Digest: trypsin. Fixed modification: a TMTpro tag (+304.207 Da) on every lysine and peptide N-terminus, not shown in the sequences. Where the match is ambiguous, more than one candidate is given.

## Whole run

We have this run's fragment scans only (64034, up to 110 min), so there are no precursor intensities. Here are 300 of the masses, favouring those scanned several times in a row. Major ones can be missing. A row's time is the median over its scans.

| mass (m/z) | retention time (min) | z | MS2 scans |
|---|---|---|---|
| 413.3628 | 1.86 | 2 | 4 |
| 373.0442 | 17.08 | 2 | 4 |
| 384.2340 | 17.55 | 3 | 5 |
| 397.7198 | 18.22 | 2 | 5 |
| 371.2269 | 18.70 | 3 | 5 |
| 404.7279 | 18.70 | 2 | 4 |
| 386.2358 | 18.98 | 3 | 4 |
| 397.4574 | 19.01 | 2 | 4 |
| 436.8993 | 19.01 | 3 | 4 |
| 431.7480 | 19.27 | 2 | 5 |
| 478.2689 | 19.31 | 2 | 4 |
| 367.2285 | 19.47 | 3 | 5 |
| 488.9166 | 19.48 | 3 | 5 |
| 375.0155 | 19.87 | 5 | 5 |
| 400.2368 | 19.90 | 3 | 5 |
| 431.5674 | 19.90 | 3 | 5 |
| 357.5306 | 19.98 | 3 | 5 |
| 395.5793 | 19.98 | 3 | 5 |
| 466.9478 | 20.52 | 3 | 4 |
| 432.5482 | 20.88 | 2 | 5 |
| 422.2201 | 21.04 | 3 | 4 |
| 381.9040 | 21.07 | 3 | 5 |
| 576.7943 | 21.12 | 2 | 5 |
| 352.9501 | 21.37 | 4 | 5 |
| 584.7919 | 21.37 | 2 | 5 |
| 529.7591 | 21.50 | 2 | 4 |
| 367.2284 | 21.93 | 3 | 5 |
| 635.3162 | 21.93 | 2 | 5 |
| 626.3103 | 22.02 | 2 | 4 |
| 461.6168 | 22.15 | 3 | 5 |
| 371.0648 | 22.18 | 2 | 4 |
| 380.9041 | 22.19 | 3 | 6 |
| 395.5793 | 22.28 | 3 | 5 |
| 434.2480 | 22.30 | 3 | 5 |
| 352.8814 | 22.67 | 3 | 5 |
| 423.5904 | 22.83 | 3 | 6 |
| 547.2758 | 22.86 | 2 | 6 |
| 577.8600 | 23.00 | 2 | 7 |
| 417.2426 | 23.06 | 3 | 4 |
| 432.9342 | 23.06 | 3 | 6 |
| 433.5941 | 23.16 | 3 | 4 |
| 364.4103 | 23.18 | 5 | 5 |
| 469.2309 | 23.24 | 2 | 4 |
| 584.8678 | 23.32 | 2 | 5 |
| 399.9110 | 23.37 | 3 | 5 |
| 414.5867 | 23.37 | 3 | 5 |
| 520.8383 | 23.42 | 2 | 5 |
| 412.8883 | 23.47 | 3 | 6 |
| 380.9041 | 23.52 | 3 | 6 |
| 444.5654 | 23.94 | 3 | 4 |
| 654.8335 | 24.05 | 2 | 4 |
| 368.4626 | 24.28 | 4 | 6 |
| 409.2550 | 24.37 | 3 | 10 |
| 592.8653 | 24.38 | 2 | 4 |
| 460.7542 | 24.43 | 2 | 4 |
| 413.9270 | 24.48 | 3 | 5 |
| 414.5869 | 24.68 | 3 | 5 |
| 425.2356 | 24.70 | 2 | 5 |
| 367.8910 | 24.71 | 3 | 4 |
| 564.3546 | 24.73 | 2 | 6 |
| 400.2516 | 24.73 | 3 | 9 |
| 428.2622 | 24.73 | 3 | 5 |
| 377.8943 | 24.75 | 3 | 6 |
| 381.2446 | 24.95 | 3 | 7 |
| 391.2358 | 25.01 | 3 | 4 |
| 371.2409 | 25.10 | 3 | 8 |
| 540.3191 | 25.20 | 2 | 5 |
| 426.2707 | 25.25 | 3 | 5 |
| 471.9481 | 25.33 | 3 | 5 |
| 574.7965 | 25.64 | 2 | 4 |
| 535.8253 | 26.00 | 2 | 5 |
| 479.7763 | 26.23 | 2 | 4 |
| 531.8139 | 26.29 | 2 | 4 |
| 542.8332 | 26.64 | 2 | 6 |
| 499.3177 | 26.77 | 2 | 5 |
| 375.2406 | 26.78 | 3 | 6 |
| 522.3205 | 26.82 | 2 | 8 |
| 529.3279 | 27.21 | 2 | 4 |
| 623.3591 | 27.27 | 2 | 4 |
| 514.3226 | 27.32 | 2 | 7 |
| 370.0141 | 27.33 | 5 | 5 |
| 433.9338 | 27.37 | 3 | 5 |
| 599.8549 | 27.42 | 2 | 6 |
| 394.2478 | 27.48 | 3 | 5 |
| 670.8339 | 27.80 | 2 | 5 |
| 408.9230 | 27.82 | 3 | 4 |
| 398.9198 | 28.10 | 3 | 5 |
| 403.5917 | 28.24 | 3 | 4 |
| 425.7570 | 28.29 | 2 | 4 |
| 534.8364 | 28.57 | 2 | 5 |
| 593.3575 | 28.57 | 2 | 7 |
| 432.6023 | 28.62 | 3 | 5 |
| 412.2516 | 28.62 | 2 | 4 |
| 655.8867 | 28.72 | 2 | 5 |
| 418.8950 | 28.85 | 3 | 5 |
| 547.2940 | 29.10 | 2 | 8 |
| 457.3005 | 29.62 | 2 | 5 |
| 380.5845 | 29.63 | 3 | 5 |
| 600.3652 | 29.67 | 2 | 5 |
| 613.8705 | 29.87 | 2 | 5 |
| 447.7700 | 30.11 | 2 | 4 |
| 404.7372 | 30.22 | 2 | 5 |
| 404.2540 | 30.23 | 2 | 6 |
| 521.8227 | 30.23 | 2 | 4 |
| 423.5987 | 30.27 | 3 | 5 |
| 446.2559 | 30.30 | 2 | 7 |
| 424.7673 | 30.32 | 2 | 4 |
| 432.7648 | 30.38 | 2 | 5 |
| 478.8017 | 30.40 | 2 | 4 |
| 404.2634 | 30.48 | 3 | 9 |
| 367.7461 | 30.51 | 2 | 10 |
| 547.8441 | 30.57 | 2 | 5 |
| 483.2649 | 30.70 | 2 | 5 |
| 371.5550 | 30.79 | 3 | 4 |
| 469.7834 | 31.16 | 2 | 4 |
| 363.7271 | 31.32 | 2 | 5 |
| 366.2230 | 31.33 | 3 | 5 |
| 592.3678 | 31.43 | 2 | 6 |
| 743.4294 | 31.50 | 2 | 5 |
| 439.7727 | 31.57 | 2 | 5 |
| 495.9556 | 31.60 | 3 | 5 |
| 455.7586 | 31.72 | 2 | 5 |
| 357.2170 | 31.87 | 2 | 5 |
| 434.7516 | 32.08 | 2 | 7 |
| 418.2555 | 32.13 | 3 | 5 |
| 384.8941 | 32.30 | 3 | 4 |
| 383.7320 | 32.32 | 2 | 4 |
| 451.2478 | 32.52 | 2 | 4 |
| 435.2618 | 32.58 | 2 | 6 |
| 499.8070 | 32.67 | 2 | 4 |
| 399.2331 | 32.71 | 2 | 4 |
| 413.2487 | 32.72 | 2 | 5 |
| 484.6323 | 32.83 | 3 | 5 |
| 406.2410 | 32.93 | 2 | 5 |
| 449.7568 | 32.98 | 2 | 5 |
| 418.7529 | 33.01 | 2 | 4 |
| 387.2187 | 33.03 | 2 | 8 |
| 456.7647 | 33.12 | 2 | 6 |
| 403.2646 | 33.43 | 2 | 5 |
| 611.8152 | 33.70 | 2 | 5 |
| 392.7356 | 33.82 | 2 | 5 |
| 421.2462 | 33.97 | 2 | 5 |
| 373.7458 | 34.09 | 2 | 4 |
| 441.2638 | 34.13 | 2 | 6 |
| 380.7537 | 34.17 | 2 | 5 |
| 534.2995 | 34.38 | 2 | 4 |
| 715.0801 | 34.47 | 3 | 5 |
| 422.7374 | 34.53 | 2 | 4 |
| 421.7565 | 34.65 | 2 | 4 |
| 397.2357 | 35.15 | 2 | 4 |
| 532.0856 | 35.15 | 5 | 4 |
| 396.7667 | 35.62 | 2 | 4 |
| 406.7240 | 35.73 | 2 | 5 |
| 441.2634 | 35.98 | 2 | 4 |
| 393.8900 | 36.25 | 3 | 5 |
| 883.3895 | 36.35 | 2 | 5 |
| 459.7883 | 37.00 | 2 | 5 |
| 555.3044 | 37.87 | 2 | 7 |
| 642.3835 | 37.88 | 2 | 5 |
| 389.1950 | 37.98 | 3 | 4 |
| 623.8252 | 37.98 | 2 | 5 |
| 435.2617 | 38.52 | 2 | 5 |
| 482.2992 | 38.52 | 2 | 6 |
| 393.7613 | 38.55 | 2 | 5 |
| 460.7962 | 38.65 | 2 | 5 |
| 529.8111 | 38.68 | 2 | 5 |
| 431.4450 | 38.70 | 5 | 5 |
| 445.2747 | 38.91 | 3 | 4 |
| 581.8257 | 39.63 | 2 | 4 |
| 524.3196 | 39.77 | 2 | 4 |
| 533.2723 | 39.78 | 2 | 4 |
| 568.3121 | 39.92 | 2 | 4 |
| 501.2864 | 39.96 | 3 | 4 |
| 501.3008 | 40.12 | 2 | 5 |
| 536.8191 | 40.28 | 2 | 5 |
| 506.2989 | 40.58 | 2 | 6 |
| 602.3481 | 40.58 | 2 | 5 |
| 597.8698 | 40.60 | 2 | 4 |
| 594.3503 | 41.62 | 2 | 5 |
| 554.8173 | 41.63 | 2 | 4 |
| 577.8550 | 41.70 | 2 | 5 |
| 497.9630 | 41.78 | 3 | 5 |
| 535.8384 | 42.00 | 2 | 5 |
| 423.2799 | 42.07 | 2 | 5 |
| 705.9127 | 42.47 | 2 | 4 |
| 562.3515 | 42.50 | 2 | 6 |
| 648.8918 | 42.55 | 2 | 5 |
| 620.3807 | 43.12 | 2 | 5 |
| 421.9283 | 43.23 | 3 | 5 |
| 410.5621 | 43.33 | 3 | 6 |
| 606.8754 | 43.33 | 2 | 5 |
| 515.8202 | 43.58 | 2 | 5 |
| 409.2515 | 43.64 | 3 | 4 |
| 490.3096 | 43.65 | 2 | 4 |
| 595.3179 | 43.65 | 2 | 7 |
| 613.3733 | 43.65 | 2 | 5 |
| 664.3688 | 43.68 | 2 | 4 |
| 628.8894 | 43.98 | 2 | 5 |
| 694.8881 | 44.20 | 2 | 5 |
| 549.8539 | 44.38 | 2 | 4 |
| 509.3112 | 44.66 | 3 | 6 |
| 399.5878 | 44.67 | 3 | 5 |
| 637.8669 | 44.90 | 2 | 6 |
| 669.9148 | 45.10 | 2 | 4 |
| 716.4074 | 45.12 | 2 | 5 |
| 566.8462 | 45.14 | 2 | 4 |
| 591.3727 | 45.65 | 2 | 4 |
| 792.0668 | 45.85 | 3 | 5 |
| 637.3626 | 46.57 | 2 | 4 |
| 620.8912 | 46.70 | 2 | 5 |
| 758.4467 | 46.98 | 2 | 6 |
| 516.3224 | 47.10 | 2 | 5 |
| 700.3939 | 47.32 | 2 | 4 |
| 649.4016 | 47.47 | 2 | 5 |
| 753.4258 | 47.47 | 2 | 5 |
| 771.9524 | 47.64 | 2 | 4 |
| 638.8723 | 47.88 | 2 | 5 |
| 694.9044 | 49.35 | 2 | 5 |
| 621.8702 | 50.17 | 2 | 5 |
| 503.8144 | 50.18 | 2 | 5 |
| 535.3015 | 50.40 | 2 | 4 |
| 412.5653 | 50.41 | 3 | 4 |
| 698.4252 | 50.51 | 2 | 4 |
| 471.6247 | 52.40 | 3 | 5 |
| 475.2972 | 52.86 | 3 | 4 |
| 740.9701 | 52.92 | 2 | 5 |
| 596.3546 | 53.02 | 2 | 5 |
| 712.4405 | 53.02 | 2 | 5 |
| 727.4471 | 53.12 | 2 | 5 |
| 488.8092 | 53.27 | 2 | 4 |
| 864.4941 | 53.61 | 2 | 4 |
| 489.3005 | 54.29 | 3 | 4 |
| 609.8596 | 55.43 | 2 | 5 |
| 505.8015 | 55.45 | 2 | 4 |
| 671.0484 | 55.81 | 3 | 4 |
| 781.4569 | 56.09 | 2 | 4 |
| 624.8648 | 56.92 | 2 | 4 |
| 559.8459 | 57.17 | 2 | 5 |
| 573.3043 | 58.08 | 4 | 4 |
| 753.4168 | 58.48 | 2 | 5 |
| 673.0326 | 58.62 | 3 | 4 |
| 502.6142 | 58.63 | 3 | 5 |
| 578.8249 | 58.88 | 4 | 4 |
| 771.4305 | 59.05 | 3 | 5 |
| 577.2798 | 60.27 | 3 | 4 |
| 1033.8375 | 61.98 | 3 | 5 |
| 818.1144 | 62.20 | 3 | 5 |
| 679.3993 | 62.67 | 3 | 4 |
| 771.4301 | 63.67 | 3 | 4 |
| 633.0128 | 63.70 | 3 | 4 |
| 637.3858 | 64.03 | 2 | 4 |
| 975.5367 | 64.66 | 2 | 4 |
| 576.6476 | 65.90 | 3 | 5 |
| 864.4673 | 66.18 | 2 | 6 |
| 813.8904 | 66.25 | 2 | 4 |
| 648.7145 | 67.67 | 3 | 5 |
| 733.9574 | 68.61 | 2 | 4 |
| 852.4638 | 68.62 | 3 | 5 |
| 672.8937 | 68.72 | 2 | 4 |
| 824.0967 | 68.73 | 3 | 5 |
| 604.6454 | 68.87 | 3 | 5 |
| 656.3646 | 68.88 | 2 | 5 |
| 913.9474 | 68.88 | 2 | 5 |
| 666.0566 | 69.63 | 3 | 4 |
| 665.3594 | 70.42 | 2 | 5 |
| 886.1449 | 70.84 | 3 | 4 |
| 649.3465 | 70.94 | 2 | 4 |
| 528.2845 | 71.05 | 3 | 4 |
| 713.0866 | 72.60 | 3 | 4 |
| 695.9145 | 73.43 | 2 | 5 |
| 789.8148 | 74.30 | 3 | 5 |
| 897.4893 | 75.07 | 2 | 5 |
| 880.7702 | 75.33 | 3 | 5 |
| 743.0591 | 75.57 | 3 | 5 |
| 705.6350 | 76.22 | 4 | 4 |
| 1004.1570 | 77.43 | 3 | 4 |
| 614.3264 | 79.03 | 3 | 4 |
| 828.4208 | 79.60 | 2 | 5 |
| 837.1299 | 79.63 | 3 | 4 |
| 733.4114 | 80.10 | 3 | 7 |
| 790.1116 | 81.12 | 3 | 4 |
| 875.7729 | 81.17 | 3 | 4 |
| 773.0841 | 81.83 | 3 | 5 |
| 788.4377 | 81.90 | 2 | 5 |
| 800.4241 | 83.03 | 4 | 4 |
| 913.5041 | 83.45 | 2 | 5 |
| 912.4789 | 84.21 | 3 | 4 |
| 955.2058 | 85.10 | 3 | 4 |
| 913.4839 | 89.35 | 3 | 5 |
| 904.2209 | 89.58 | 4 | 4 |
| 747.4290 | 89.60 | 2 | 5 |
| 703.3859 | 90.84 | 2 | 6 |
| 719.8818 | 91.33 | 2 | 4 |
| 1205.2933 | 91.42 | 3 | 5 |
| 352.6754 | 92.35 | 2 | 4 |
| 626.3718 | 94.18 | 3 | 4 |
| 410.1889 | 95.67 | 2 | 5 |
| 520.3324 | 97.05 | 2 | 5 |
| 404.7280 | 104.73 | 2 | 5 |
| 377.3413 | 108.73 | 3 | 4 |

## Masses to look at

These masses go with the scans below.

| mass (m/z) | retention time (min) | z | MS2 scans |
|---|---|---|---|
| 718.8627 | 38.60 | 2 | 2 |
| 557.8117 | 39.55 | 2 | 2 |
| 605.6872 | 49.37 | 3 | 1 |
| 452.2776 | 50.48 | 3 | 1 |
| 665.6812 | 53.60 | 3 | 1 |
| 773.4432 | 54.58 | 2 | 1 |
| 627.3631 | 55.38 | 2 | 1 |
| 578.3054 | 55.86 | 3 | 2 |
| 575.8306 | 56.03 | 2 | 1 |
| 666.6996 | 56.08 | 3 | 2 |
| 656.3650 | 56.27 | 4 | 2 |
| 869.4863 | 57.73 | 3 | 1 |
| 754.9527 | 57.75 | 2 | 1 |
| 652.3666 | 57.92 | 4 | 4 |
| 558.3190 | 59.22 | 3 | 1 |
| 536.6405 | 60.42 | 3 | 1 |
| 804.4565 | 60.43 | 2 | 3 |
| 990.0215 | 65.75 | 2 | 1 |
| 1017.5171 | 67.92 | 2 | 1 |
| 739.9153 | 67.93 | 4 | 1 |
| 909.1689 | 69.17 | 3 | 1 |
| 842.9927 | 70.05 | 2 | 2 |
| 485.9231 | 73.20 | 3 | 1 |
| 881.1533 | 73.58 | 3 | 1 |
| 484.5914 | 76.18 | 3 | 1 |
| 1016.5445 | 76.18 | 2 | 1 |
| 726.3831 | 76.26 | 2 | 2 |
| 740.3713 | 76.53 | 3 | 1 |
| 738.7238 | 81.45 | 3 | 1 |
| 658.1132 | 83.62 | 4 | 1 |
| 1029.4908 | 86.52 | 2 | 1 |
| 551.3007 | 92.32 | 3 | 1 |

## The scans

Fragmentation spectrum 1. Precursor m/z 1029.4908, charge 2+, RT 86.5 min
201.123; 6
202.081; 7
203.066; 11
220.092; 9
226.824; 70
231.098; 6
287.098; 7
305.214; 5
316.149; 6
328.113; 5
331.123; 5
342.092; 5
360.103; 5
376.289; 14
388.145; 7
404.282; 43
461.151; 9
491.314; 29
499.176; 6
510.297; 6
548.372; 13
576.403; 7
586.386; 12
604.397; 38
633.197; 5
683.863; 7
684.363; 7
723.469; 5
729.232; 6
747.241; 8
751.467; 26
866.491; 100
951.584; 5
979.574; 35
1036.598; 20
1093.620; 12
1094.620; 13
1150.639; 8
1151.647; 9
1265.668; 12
Candidate: VSIFDLGGGDTEDDLNS
Estimated probability: 99%
Other possibilities: n/a
Peak identities: 201.123 (int. SI); 202.081 (y2-H2O); 203.066 (y2-NH3); 220.092 (y2); 231.098 (int. TE); 287.098 (int. GGGD); 305.214 (whole tag); 316.149 (y3-NH3); 331.123 (int. GGDT); 342.092 (int. EDD-H2O); 360.103 (int. EDD); 376.289 (a1); 404.282 (b1); 461.151 (int. DTED); 491.314 (b2); 576.403 (a3); 586.386 (b3-H2O); 604.397 (b3); 723.469 (a4); 751.467 (b4); 866.491 (b5); 951.584 (a6); 979.574 (b6); 1036.598 (b7); 1093.620 (b8); 1094.620 (b8 M+1); 1150.639 (b9); 1151.647 (b9 M+1); 1265.668 (b10)

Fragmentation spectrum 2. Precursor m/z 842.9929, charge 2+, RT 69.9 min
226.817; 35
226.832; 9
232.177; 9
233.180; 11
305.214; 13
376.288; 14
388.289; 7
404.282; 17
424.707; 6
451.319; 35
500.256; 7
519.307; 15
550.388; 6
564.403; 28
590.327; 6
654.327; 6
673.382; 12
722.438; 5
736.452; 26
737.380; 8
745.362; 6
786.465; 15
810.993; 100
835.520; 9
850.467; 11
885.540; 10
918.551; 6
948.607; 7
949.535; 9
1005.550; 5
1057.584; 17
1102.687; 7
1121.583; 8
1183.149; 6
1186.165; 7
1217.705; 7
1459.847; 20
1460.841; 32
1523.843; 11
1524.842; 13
Candidate: VDM(ox)ALVGDIK
Estimated probability: 99%
Other possibilities: n/a
Peak identities: 305.214 (whole tag); 376.288 (a1); 404.282 (b1); 451.319 (y1); 519.307 (b2); 564.403 (y2); 673.382 (b4-CH4SO); 736.452 (y4); 737.380 (b4); 786.465 (b5-CH4SO); 810.993 (p-CH4SO++); 835.520 (y5); 850.467 (b5); 885.540 (b6-CH4SO); 948.607 (y6); 949.535 (b6); 1057.584 (b8-CH4SO); 1121.583 (b8); 1217.705 (y9-CH4SO)

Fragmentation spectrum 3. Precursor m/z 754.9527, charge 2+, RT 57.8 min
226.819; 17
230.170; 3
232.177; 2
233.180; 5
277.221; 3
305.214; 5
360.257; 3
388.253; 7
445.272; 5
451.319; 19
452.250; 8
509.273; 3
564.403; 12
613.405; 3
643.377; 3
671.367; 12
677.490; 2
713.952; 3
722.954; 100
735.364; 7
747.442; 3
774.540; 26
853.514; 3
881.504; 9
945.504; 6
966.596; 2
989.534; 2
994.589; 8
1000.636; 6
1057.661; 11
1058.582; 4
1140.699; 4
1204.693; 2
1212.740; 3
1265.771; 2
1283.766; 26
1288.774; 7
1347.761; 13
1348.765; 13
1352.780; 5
Candidate: M(ox)GPEPIIK
Estimated probability: 99%
Other possibilities: n/a
Peak identities: 305.214 (whole tag); 445.272 (b2-CH4SO); 451.319 (y1); 452.250 (b1); 509.273 (b2); 564.403 (y2); 671.367 (b4-CH4SO); 677.490 (y3); 722.954 (p-CH4SO++); 735.364 (b4); 774.540 (y4); 881.504 (b6-CH4SO); 945.504 (b6); 994.589 (b7-CH4SO); 1000.636 (y6); 1057.661 (y7); 1058.582 (b7)

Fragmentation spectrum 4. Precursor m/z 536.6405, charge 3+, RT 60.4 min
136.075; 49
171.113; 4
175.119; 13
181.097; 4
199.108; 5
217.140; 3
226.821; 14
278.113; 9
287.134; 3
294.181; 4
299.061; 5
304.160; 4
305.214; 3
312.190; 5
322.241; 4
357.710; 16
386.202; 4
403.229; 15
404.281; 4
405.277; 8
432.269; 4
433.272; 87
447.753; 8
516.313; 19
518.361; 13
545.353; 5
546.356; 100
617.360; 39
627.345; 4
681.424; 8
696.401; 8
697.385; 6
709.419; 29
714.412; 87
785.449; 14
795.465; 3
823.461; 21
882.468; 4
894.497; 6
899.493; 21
Candidate: QLYNAPTIVER
Estimated probability: 99%
Other possibilities: n/a
Peak identities: 136.075 (Imm-Y); 171.113 (int. PT-CO); 175.119 (y1); 181.097 (int. PT-H2O); 199.108 (int. PT); 278.113 (int. YN); 287.134 (y2-NH3); 294.181 (int. PTI-H2O); 304.160 (y2); 305.214 (whole tag); 312.190 (int. PTI); 357.710 (y6++); 386.202 (y3-NH3); 403.229 (y3); 405.277 (a1); 433.272 (b1); 516.313 (y4); 518.361 (a2); 546.356 (b2); 617.360 (y5); 681.424 (a3); 696.401 (y6-H2O); 697.385 (y6-NH3); 709.419 (b3); 714.412 (y6); 785.449 (y7); 795.465 (a4); 823.461 (b4); 882.468 (y8-NH3); 894.497 (b5); 899.493 (y8)

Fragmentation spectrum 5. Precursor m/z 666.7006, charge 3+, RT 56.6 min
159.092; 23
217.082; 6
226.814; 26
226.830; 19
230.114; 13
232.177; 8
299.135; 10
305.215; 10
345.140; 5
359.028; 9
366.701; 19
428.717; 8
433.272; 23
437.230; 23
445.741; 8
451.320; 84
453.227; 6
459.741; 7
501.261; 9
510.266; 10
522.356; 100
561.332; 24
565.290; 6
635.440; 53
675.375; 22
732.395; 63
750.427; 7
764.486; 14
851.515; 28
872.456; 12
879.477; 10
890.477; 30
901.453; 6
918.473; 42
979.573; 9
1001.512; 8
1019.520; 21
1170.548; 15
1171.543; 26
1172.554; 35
Candidate: QQNGWTQSELAK
Estimated probability: 99%
Other possibilities: n/a
Peak identities: 159.092 (Imm-W); 217.082 (int. SE); 230.114 (int. TQ); 305.215 (whole tag); 345.140 (int. QSE); 433.272 (b1); 451.320 (y1); 522.356 (y2); 561.332 (b2); 635.440 (y3); 675.375 (b3); 732.395 (b4); 764.486 (y4); 851.515 (y5); 890.477 (a5); 901.453 (b5-NH3); 918.473 (b5); 979.573 (y6); 1001.512 (b6-H2O); 1019.520 (b6)

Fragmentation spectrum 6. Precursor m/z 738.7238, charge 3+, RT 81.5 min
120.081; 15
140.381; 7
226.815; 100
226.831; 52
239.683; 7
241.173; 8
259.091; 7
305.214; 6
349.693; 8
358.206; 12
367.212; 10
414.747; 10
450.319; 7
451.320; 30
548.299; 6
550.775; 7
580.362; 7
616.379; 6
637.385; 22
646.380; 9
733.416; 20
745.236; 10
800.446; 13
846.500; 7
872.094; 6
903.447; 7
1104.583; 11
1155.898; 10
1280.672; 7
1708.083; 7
Candidate: GGINSLEEFYYGEK
Estimated probability: 99%
Other possibilities: n/a
Peak identities: 120.081 (Imm-F); 305.214 (whole tag); 451.320 (y1); 580.362 (y2); 637.385 (y3); 646.380 (b4); 733.416 (b5); 800.446 (y4); 846.500 (b6); 1104.583 (b8)

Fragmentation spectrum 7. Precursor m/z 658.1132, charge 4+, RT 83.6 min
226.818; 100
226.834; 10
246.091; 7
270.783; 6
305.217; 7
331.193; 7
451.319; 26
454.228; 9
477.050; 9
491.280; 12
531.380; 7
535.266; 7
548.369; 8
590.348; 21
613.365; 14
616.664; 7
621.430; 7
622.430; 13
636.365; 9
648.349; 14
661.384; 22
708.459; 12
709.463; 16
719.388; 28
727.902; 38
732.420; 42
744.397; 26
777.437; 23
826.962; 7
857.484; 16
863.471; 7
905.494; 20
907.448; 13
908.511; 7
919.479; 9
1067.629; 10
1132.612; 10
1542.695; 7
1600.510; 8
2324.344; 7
Candidate: ADVAAMNVVNDAEYAALRK
Estimated probability: 99%
Other possibilities: n/a
Peak identities: 305.217 (whole tag); 451.319 (y1); 491.280 (b2); 590.348 (b3); 613.365 (y8++); 661.384 (b4); 719.388 (y10-NH3++); 727.902 (y10++); 732.420 (b5); 777.437 (y11++); 826.962 (y12++); 863.471 (b6)
Probable co-eluting peptide: DDIAMGPLINAAALER, 3+, precursor 658.69. Ions: 535.266 (b2); 648.349 (b3); 744.397 (y7); 857.484 (y8); 907.448 (b6); 1067.629 (y10)

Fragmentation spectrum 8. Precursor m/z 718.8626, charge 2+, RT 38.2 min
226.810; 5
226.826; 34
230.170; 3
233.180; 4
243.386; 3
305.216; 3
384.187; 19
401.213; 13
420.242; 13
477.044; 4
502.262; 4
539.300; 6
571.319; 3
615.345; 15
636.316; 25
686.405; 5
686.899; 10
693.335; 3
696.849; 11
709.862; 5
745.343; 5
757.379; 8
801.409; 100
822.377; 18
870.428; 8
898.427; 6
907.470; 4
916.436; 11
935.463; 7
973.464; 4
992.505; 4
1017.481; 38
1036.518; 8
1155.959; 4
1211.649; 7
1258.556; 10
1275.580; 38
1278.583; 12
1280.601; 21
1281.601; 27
Candidate: DTN(deam)GELTPER
Estimated probability: 99%
Other possibilities: n/a
Peak identities: 305.216 (whole tag); 384.187 (y3-NH3); 401.213 (y3); 420.242 (b1); 502.262 (y4); 615.345 (y5); 636.316 (b3); 693.335 (b4); 709.862 (p-H2O++); 801.409 (y7); 822.377 (b5); 898.427 (y8-H2O); 907.470 (a6); 916.436 (y8); 935.463 (b6); 1017.481 (y9); 1036.518 (b7)

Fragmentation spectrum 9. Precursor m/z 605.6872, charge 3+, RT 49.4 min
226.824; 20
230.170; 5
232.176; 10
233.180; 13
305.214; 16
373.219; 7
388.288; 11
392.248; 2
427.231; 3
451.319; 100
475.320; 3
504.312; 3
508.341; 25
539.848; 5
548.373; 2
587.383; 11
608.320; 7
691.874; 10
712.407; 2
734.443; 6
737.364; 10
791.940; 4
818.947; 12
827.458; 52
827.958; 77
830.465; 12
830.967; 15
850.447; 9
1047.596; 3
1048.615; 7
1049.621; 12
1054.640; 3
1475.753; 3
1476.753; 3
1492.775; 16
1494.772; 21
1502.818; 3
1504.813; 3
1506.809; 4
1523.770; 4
Candidate: STDELITGSRK
Estimated probability: 99%
Other possibilities: n/a
Peak identities: 305.214 (whole tag); 392.248 (b1); 451.319 (y1); 539.848 (y7++); 608.320 (b3); 712.407 (y10++); 734.443 (y4-NH3); 737.364 (b4); 850.447 (b5)

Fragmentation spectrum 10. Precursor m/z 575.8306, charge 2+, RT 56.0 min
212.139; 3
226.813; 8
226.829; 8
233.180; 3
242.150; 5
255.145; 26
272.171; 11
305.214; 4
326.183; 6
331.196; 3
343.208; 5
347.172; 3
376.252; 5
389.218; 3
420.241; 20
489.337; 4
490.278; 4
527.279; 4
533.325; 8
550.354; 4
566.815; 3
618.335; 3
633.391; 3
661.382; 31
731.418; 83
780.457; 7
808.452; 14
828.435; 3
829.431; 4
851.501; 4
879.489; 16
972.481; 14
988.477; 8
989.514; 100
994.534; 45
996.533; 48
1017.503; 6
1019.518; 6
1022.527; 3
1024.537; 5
Candidate: DLQFAPR
Estimated probability: 99%
Other possibilities: n/a
Peak identities: 242.150 (int. LQ); 255.145 (y2-NH3); 272.171 (y2); 305.214 (whole tag); 326.183 (y3-NH3); 343.208 (y3); 347.172 (int. QFA); 389.218 (int. LQF); 420.241 (b1); 490.278 (y4); 533.325 (b2); 618.335 (y5); 633.391 (a3); 661.382 (b3); 731.418 (y6); 780.457 (a4); 808.452 (b4); 879.489 (b5)

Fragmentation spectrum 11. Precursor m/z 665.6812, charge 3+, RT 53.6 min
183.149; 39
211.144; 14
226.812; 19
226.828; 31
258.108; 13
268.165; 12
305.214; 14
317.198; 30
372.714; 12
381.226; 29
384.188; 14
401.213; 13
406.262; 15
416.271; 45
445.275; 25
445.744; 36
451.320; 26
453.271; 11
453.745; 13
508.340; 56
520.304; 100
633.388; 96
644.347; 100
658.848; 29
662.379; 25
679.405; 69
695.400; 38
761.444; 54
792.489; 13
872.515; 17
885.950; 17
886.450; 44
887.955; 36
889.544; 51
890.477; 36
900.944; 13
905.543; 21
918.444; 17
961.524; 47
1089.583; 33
Candidate: RVEAVM(ox)AGMDITPER
Estimated probability: 60%
Other possibilities: n/a
Peak identities: 305.214 (whole tag); 384.188 (y3-NH3); 401.213 (y3); 644.347 (p-CH4SO+++); 918.444 (y8)

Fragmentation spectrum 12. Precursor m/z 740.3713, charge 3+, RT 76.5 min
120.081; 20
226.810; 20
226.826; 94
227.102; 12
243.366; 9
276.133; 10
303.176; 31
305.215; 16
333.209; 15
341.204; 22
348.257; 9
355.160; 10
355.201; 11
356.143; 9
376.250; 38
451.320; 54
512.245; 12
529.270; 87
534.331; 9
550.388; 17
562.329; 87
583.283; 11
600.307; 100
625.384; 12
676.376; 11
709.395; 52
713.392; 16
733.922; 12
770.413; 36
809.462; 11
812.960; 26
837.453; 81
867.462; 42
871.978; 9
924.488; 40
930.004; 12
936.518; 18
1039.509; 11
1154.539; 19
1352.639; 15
Candidate: AWFQVEDDGPGIAPEQR
Estimated probability: 99%
Other possibilities: n/a
Peak identities: 120.081 (Imm-F); 227.102 (int. PE); 276.133 (int. FQ); 303.176 (y2); 305.215 (whole tag); 348.257 (a1); 355.160 (int. PEQ); 376.250 (b1); 512.245 (y4-NH3); 529.270 (y4); 534.331 (a2); 562.329 (b2); 583.283 (y5-NH3); 600.307 (y5); 709.395 (b3); 713.392 (y6); 770.413 (y7); 809.462 (a4); 837.453 (b4); 867.462 (y8); 924.488 (y9); 936.518 (b5); 1039.509 (y10); 1154.539 (y11); 1352.639 (b9)

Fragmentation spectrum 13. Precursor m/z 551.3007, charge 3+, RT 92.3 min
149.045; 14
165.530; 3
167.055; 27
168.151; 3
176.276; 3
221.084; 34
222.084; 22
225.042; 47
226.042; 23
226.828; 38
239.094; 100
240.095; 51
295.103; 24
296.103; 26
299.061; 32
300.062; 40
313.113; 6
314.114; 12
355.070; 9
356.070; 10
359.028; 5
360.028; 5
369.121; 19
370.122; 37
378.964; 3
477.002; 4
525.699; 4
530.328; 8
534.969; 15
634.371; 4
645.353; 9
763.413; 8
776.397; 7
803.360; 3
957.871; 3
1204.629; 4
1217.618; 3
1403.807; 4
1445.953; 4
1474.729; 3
Candidate: LSEEIMDLLER
Estimated probability: 90%
Other possibilities: n/a
Peak identities: 530.328 (y4); 634.371 (b3); 645.353 (y5); 763.413 (b4); 776.397 (y6)

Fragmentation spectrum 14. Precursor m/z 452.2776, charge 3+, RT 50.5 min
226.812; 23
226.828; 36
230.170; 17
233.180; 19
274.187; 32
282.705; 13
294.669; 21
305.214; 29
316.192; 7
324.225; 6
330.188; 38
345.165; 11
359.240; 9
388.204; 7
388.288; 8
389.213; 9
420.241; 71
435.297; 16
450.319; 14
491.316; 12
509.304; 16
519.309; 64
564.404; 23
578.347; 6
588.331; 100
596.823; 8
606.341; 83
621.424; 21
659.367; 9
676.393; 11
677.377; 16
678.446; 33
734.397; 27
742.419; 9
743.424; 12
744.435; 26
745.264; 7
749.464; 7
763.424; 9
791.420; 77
Candidate: DVSAGGLK
Estimated probability: 99%
Other possibilities: n/a
Peak identities: 282.705 (y2++); 305.214 (whole tag); 420.241 (b1); 491.316 (a2); 519.309 (b2); 564.404 (y2); 578.347 (a3); 588.331 (b3-H2O); 606.341 (b3); 621.424 (y3); 659.367 (b4-H2O); 677.377 (b4); 678.446 (y4); 734.397 (b5); 763.424 (a6); 791.420 (b6)

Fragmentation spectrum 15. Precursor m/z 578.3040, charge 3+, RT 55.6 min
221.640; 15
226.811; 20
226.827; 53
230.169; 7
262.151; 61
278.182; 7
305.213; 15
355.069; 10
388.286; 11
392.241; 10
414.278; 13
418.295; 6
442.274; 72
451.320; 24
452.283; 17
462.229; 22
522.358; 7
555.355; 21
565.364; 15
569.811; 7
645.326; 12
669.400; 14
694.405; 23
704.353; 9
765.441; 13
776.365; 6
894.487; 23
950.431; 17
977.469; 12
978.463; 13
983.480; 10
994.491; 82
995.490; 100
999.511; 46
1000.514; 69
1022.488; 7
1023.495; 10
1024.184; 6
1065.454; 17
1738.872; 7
Candidate: HLIDSSMNELNR
Estimated probability: 99%
Other possibilities: n/a
Peak identities: 221.640 (b1++); 278.182 (b2++); 305.213 (whole tag); 392.241 (b4++); 414.278 (a1); 442.274 (b1); 555.355 (b2); 645.326 (y5); 776.365 (y6); 950.431 (y8); 1065.454 (y9)
Probable co-eluting peptide: FLEAESR, 2+, precursor 578.32. Ions: 262.151 (y2); 462.229 (y4); 565.364 (b2); 694.405 (b3); 704.353 (y6); 765.441 (b4); 894.487 (b5)

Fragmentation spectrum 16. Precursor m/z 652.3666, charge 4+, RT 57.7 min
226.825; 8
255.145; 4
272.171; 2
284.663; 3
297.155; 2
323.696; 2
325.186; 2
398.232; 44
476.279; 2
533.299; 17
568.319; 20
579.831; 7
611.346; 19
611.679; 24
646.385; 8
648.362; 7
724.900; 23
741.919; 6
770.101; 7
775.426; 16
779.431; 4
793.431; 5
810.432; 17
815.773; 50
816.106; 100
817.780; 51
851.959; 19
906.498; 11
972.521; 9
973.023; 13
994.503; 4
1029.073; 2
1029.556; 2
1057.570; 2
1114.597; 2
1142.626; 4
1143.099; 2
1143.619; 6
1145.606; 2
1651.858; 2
Candidate: GNGIELGGRPINISEARPQAPR
Estimated probability: 90%
Other possibilities: n/a
Peak identities: 255.145 (y2-NH3); 272.171 (y2); 284.663 (y5++); 297.155 (int. PQA); 325.186 (int. PIN); 398.232 (y7++); 476.279 (b2); 533.299 (b3); 568.319 (y5); 579.831 (b9++); 611.346 (y17+++); 611.679 (y17+++ M+1); 646.385 (b4); 724.900 (y13++); 741.919 (b12++); 775.426 (b5); 906.498 (b15++); 972.521 (y18-NH3++); 973.023 (y18-NH3++ M+1); 994.503 (y9-NH3); 1029.073 (y19-NH3++); 1057.570 (y20-NH3++); 1114.597 (y21-NH3++)

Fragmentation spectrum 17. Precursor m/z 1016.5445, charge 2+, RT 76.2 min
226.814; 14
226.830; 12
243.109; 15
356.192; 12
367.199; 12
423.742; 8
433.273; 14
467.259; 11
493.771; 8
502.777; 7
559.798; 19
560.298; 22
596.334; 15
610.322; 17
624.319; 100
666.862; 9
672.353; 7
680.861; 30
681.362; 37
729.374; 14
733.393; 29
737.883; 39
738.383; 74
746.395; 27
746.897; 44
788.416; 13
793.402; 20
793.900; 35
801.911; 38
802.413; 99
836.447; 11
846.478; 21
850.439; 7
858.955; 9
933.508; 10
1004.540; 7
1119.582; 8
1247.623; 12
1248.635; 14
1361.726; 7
Candidate: QYHLSANEINQIINA
Estimated probability: 99%
Other possibilities: n/a
Peak identities: 243.109 (int. NQ); 356.192 (int. INQ); 433.273 (b1); 559.798 (b7++); 560.298 (b7++ M+1); 596.334 (b2); 624.319 (b8++); 672.353 (b9-NH3++); 680.861 (b9++); 681.362 (b9++ M+1); 729.374 (b10-NH3++); 733.393 (b3); 737.883 (b10++); 793.402 (b11-NH3++); 793.900 (b11-NH3++ M+1); 801.911 (b11++); 846.478 (b4); 933.508 (b5); 1004.540 (b6); 1247.623 (b8); 1248.635 (b8 M+1)

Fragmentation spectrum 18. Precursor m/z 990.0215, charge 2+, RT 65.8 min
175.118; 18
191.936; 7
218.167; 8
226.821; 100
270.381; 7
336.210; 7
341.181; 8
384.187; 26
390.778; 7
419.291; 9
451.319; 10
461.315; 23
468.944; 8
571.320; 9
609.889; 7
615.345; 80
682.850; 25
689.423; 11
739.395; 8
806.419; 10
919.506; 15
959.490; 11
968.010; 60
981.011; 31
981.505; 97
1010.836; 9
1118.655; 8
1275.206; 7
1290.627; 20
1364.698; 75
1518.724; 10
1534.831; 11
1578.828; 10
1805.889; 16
Candidate: RVEAVMAGMDITPER
Estimated probability: 90%
Other possibilities: n/a
Peak identities: 175.118 (y1); 384.187 (y3-NH3); 461.315 (b1); 615.345 (y5); 682.850 (b10++); 689.423 (b3); 739.395 (b11++); 981.011 (p-H2O++); 981.505 (p-NH3++); 1290.627 (y12); 1364.698 (b10); 1518.724 (y14); 1578.828 (b12)

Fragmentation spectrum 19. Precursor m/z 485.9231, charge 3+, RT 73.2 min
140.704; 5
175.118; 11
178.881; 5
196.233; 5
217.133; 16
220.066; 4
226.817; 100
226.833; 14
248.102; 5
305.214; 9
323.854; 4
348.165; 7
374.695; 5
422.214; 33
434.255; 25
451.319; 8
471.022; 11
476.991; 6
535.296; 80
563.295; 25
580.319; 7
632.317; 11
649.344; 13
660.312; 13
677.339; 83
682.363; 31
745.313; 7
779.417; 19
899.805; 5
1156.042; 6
Candidate: EENPFLGW(kyn)R
Estimated probability: 90%
Other possibilities: n/a
Peak identities: 175.118 (y1); 248.102 (int. GW(kyn)); 305.214 (whole tag); 348.165 (y2-NH3); 422.214 (y3); 434.255 (b1); 535.296 (y4); 563.295 (b2); 649.344 (a3); 660.312 (b3-NH3); 677.339 (b3); 682.363 (y5); 779.417 (y6)

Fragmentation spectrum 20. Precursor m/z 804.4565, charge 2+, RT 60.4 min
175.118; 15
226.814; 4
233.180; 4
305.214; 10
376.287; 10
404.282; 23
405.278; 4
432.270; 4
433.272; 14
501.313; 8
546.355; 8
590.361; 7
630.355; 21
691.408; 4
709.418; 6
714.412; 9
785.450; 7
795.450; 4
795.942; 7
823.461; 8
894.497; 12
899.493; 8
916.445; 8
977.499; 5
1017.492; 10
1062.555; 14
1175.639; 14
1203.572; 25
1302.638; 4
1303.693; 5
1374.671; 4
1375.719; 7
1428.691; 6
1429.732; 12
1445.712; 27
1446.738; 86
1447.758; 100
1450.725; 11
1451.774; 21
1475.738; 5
The same neutral mass as scan 4, in a different charge state and at about the same time. Shared peaks include scan 4's b2, b3, b4, b5, y1, y6, y7 and y8.
Candidate: QLYNAPTIVER
Estimated probability: 99%
Other possibilities: n/a
Peak identities: 175.118 (y1); 305.214 (whole tag); 405.278 (a1); 433.272 (b1); 546.355 (b2); 691.408 (b3-H2O); 709.418 (b3); 714.412 (y6); 785.450 (y7); 795.450 (p-H2O++); 795.942 (p-NH3++); 823.461 (b4); 894.497 (b5); 899.493 (y8); 1062.555 (y9); 1175.639 (y10)

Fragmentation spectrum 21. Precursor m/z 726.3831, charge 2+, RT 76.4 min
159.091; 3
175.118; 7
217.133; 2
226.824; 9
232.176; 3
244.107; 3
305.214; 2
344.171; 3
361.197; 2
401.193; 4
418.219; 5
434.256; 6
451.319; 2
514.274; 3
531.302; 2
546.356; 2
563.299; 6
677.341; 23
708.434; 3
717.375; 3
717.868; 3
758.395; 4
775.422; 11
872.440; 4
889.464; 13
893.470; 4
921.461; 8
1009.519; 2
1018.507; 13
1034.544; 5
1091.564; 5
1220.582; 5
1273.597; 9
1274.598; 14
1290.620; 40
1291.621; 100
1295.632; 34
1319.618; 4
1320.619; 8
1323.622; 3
Against scan 19, the neutral mass is about 4.00 Da lighter. Recurring here: that scan's b1, b2, b3 and y1. Moved by the same mass: that scan's y3 to 418.219, y4 to 531.302, y6 to 775.422.
Candidate: EENPFLGWR
Estimated probability: 99%
Other possibilities: n/a
Peak identities: 159.091 (Imm-W); 175.118 (y1); 305.214 (whole tag); 344.171 (y2-NH3); 361.197 (y2); 401.193 (y3-NH3); 418.219 (y3); 434.256 (b1); 514.274 (y4-NH3); 531.302 (y4); 563.299 (b2); 677.341 (b3); 717.375 (p-H2O++); 717.868 (p-NH3++); 758.395 (y6-NH3); 775.422 (y6); 872.440 (y7-NH3); 889.464 (y7); 893.470 (a5); 921.461 (b5); 1018.507 (y8); 1034.544 (b6); 1091.564 (b7)

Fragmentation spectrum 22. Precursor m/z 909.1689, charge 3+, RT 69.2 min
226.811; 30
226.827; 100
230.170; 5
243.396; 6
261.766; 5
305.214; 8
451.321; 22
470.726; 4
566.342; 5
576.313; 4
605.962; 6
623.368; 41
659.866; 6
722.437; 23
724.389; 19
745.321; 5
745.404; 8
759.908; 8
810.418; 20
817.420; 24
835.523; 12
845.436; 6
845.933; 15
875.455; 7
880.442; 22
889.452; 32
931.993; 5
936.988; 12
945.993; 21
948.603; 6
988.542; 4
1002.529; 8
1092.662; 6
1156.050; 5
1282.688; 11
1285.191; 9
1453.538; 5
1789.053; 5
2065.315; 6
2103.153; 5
Candidate: EKYTGMEADGSLLVGDK
Estimated probability: 99%
Other possibilities: n/a
Peak identities: 305.214 (whole tag); 451.321 (y1); 566.342 (y2); 623.368 (y3); 659.866 (b6++); 722.437 (y4); 724.389 (b7++); 759.908 (b8++); 817.420 (b9++); 835.523 (y5); 845.933 (b10++); 880.442 (b11-H2O++); 889.452 (b11++); 936.988 (b12-H2O++); 945.993 (b12++); 948.603 (y6); 1002.529 (b13++); 1092.662 (y8); 2103.153 (b14)

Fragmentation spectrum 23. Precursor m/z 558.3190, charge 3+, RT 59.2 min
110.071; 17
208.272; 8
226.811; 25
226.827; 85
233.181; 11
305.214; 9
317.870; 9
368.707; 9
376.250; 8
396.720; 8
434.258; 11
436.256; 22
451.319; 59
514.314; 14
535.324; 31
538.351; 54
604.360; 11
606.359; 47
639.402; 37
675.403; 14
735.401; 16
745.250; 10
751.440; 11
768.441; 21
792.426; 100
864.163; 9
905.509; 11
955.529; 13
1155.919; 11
Candidate: MVAEGIETSK
Estimated probability: 99%
Other possibilities: n/a
Peak identities: 305.214 (whole tag); 436.256 (b1); 451.319 (y1); 535.324 (b2); 538.351 (y2); 606.359 (b3); 639.402 (y3); 735.401 (b4); 768.441 (y4); 792.426 (b5); 905.509 (b6)

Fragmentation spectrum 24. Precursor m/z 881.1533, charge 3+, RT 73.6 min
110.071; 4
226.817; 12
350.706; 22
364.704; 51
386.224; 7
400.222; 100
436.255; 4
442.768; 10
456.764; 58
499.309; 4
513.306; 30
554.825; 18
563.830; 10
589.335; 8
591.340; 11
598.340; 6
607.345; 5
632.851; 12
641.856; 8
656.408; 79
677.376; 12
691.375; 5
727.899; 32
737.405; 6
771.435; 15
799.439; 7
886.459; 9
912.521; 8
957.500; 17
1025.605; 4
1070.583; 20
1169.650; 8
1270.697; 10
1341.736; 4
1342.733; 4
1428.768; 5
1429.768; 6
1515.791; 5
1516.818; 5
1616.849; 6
Candidate: AQSHAILTSSATVLADDPALTVR
Estimated probability: 99%
Other possibilities: n/a
Peak identities: 110.071 (Imm-H); 364.704 (b4++); 386.224 (y7++); 400.222 (b5++); 456.764 (b6++); 513.306 (b7++); 554.825 (b8-H2O++); 563.830 (b8++); 591.340 (b3); 598.340 (b9-H2O++); 607.345 (b9++); 641.856 (b10-H2O++); 656.408 (y6); 677.376 (b11-H2O++); 727.899 (b12-H2O++); 771.435 (y7); 799.439 (b5); 886.459 (y8); 912.521 (b6); 957.500 (y9); 1025.605 (b7); 1070.583 (y10); 1169.650 (y11); 1270.697 (y12); 1341.736 (y13); 1342.733 (y13 M+1); 1428.768 (y14); 1429.768 (y14 M+1); 1515.791 (y15); 1616.849 (y16)

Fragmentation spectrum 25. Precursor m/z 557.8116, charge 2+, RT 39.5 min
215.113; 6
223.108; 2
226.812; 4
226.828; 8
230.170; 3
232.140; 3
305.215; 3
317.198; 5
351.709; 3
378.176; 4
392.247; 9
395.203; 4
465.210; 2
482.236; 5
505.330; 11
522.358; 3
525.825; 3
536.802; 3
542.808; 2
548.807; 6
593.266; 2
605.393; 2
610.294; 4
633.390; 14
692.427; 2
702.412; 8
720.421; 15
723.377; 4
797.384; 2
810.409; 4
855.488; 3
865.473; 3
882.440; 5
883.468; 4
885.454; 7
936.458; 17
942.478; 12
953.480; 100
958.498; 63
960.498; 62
Candidate: SLQSYGR
Estimated probability: 99%
Other possibilities: n/a
Peak identities: 215.113 (y2-NH3); 232.140 (y2); 305.215 (whole tag); 378.176 (y3-NH3); 392.247 (b1); 395.203 (y3); 465.210 (y4-NH3); 482.236 (y4); 505.330 (b2); 548.807 (p-H2O++); 593.266 (y5-NH3); 605.393 (a3); 610.294 (y5); 633.390 (b3); 692.427 (a4); 702.412 (b4-H2O); 720.421 (b4); 723.377 (y6); 865.473 (b5-H2O)

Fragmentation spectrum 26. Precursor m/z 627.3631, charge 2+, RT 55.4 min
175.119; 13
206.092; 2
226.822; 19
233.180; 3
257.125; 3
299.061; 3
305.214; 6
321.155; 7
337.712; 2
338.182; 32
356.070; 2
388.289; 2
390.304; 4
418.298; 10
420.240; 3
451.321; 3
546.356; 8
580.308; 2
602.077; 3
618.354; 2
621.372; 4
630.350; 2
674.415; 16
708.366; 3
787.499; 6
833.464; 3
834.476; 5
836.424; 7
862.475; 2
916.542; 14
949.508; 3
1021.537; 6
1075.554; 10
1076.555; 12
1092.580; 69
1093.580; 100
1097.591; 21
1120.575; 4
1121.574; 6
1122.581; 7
Candidate: IQQLEYR
Estimated probability: 99%
Other possibilities: n/a
Peak identities: 175.119 (y1); 305.214 (whole tag); 321.155 (y2-NH3); 338.182 (y2); 390.304 (a1); 418.298 (b1); 546.356 (b2); 580.308 (y4); 618.354 (p-H2O++); 674.415 (b3); 708.366 (y5); 787.499 (b4); 836.424 (y6); 916.542 (b5)

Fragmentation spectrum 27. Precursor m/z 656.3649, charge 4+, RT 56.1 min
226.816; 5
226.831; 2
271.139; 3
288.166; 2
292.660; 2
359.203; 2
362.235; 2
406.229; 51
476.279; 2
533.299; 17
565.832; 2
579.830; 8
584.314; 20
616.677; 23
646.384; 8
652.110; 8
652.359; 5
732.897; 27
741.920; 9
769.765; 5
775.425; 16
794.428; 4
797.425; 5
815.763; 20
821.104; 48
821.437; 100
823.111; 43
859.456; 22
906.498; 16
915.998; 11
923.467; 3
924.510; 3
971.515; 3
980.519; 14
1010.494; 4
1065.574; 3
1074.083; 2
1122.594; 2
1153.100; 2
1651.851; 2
Against scan 16, this peptide measures about 15.99 Da heavier. Shared peaks include scan 16's b2, b3, b4, b5, b9++, b12++ and b15++. Shifted by that mass, divided by the ion's charge: scan 16's y2 to 288.166, y5 to 584.314, y5++ to 292.660, y7++ to 406.229, y13++ to 732.897.
Candidate: GNGIELGGRPINISEARPQAP(ox)R
Estimated probability: 75%
Other possibilities: n/a
Peak identities: 271.139 (y2-NH3); 288.166 (y2); 292.660 (y5++); 359.203 (y3); 362.235 (b1); 406.229 (y7++); 476.279 (b2); 533.299 (b3); 579.830 (b9++); 584.314 (y5); 616.677 (y17+++); 646.384 (b4); 652.110 (p-NH3++++); 652.359 (p-NH3++++ M+1); 732.897 (y13++); 741.920 (b12++); 775.425 (b5); 794.428 (y7-NH3); 859.456 (y16-NH3++); 906.498 (b15++); 915.998 (y17-NH3++); 923.467 (y8-NH3); 924.510 (y17++); 980.519 (y18-NH3++); 1010.494 (y9-NH3); 1065.574 (y20-NH3++); 1074.083 (y20++); 1122.594 (y10-H2O)

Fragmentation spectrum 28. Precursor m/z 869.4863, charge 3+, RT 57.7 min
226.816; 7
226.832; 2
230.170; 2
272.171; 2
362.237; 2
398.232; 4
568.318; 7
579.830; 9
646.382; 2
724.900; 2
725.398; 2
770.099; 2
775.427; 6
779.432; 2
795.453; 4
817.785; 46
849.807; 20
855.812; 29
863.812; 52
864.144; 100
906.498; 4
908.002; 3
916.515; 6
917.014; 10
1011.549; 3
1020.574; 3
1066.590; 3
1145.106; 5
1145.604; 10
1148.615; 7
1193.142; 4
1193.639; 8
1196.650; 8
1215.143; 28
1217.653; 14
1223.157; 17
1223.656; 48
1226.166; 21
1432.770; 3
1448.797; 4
The same neutral mass as scan 16, in a different charge state and at about the same time. Shared peaks include scan 16's b4, b5, b9++, b15++, y2, y5, y7++ and y13++.
Candidate: GNGIELGGRPINISEARPQAPR
Estimated probability: 90%
Other possibilities: n/a
Peak identities: 272.171 (y2); 362.237 (b1); 398.232 (y7++); 568.318 (y5); 579.830 (b9++); 646.382 (b4); 724.900 (y13++); 725.398 (y13++ M+1); 775.427 (b5); 795.453 (y7); 863.812 (p-NH3+++); 864.144 (p-NH3+++ M+1); 906.498 (b15++); 908.002 (y17-NH3++); 916.515 (y17++); 917.014 (y17++ M+1); 1448.797 (y13)

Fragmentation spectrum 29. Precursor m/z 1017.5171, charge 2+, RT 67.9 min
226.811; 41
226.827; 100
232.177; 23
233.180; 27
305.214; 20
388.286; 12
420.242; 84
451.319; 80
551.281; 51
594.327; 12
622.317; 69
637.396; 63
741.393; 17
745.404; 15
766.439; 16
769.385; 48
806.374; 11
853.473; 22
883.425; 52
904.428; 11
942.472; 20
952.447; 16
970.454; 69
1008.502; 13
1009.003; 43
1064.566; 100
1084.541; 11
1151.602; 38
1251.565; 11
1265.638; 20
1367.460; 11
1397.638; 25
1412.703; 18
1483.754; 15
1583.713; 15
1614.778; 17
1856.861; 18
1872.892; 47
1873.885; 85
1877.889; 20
Candidate: DMAFNSPNSEWK
Estimated probability: 99%
Other possibilities: n/a
Peak identities: 305.214 (whole tag); 420.242 (b1); 451.319 (y1); 551.281 (b2); 594.327 (a3); 622.317 (b3); 637.396 (y2); 741.393 (a4); 766.439 (y3); 769.385 (b4); 853.473 (y4); 883.425 (b5); 952.447 (b6-H2O); 970.454 (b6); 1008.502 (p-H2O++); 1009.003 (p-NH3++); 1064.566 (y6); 1151.602 (y7); 1251.565 (b9-NH3); 1265.638 (y8); 1397.638 (b10); 1412.703 (y9); 1483.754 (y10); 1583.713 (b11); 1614.778 (y11)

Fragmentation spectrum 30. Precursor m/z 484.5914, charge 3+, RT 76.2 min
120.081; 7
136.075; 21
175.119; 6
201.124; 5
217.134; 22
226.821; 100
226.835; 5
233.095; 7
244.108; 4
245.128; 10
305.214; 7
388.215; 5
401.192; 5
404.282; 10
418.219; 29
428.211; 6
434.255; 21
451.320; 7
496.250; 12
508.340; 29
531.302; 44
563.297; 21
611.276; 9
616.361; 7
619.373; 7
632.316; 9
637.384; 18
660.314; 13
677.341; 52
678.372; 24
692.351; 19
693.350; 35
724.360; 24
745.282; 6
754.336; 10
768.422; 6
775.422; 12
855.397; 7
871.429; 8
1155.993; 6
Same neutral mass as scan 21, at another charge and at about the same time. Shared peaks include scan 21's b1, b2, b3, y1, y3, y4 and y6.
Candidate: EENPFLGWR
Estimated probability: 99%
Other possibilities: n/a
Peak identities: 120.081 (Imm-F); 175.119 (y1); 305.214 (whole tag); 388.215 (y6++); 401.192 (y3-NH3); 418.219 (y3); 434.255 (b1); 531.302 (y4); 563.297 (b2); 660.314 (b3-NH3); 677.341 (b3); 678.372 (y5); 775.422 (y6)

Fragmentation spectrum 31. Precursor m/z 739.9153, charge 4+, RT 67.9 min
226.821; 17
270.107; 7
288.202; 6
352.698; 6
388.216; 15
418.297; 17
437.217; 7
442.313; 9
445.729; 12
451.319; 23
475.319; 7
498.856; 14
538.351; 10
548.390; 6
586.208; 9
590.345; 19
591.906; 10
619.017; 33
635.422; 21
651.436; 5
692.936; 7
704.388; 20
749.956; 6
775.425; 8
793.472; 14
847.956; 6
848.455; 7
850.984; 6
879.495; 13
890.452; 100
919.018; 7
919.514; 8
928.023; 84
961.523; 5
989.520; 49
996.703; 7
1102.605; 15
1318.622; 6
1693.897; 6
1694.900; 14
Candidate: LGDNADVIPGDSNDSSVLKK
Estimated probability: 99%
Other possibilities: n/a
Peak identities: 270.107 (int. PGD); 418.297 (b1); 442.313 (y2++); 451.319 (y1); 475.319 (b2); 498.856 (y3++); 548.390 (y4++); 586.208 (int. PGDSND); 590.345 (b3); 591.906 (y5++); 619.017 (y12+++); 635.422 (y6++); 692.936 (y7++); 704.388 (b4); 749.956 (y8++); 775.425 (b5); 793.472 (y9++); 850.984 (y10++); 879.495 (y11++); 890.452 (b6); 919.018 (y12-H2O++); 919.514 (y12-NH3++); 928.023 (y12++); 961.523 (a7); 989.520 (b7); 996.703 (y3); 1102.605 (b8)

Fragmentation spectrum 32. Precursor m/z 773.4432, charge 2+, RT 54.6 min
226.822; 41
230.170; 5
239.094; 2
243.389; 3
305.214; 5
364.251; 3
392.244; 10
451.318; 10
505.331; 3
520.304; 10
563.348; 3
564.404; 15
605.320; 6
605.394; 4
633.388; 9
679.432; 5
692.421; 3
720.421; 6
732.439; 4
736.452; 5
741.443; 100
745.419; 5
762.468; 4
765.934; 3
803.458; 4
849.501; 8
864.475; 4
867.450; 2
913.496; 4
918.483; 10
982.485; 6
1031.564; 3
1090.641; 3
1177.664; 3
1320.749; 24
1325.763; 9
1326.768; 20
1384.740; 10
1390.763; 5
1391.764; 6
Candidate: SQLSM(ox)DLK
Estimated probability: 99%
Other possibilities: n/a
Peak identities: 305.214 (whole tag); 364.251 (a1); 392.244 (b1); 451.318 (y1); 520.304 (b2); 564.404 (y2); 605.394 (a3); 633.388 (b3); 679.432 (y3); 692.421 (a4); 720.421 (b4); 741.443 (p-CH4SO++); 762.468 (y4-CH4SO); 803.458 (b5-CH4SO); 849.501 (y5-CH4SO); 867.450 (b5); 913.496 (y5); 918.483 (b6-CH4SO); 982.485 (b6); 1031.564 (b7-CH4SO); 1090.641 (y7-CH4SO)

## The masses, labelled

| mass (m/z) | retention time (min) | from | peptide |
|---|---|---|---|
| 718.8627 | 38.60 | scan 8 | DTN(deam)GELTPER |
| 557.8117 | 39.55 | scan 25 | SLQSYGR |
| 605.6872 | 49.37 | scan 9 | STDELITGSRK |
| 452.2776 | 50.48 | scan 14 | DVSAGGLK |
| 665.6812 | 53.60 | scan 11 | RVEAVM(ox)AGMDITPER (uncertain) |
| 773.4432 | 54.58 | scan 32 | SQLSM(ox)DLK |
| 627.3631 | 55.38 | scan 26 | IQQLEYR |
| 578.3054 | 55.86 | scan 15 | HLIDSSMNELNR |
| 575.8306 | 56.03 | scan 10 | DLQFAPR |
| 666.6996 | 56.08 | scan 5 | QQNGWTQSELAK |
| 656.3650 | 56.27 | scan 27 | GNGIELGGRPINISEARPQAP(ox)R (uncertain) |
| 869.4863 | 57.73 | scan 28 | GNGIELGGRPINISEARPQAPR |
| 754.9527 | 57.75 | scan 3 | M(ox)GPEPIIK |
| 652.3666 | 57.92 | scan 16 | GNGIELGGRPINISEARPQAPR |
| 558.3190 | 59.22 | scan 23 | MVAEGIETSK |
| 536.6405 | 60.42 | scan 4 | QLYNAPTIVER |
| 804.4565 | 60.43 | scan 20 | QLYNAPTIVER |
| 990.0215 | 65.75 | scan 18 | RVEAVMAGMDITPER |
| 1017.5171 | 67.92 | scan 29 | DMAFNSPNSEWK |
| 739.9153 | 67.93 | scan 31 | LGDNADVIPGDSNDSSVLKK |
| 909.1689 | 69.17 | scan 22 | EKYTGMEADGSLLVGDK |
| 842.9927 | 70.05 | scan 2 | VDM(ox)ALVGDIK |
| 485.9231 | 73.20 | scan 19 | EENPFLGW(kyn)R |
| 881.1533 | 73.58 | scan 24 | AQSHAILTSSATVLADDPALTVR |
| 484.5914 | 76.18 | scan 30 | EENPFLGWR |
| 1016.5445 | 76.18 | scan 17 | QYHLSANEINQIINA |
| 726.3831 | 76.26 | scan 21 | EENPFLGWR |
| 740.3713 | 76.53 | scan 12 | AWFQVEDDGPGIAPEQR |
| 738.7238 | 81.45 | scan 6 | GGINSLEEFYYGEK |
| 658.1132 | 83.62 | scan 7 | ADVAAMNVVNDAEYAALRK |
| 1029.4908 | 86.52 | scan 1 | VSIFDLGGGDTEDDLNS |
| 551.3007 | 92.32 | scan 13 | LSEEIMDLLER |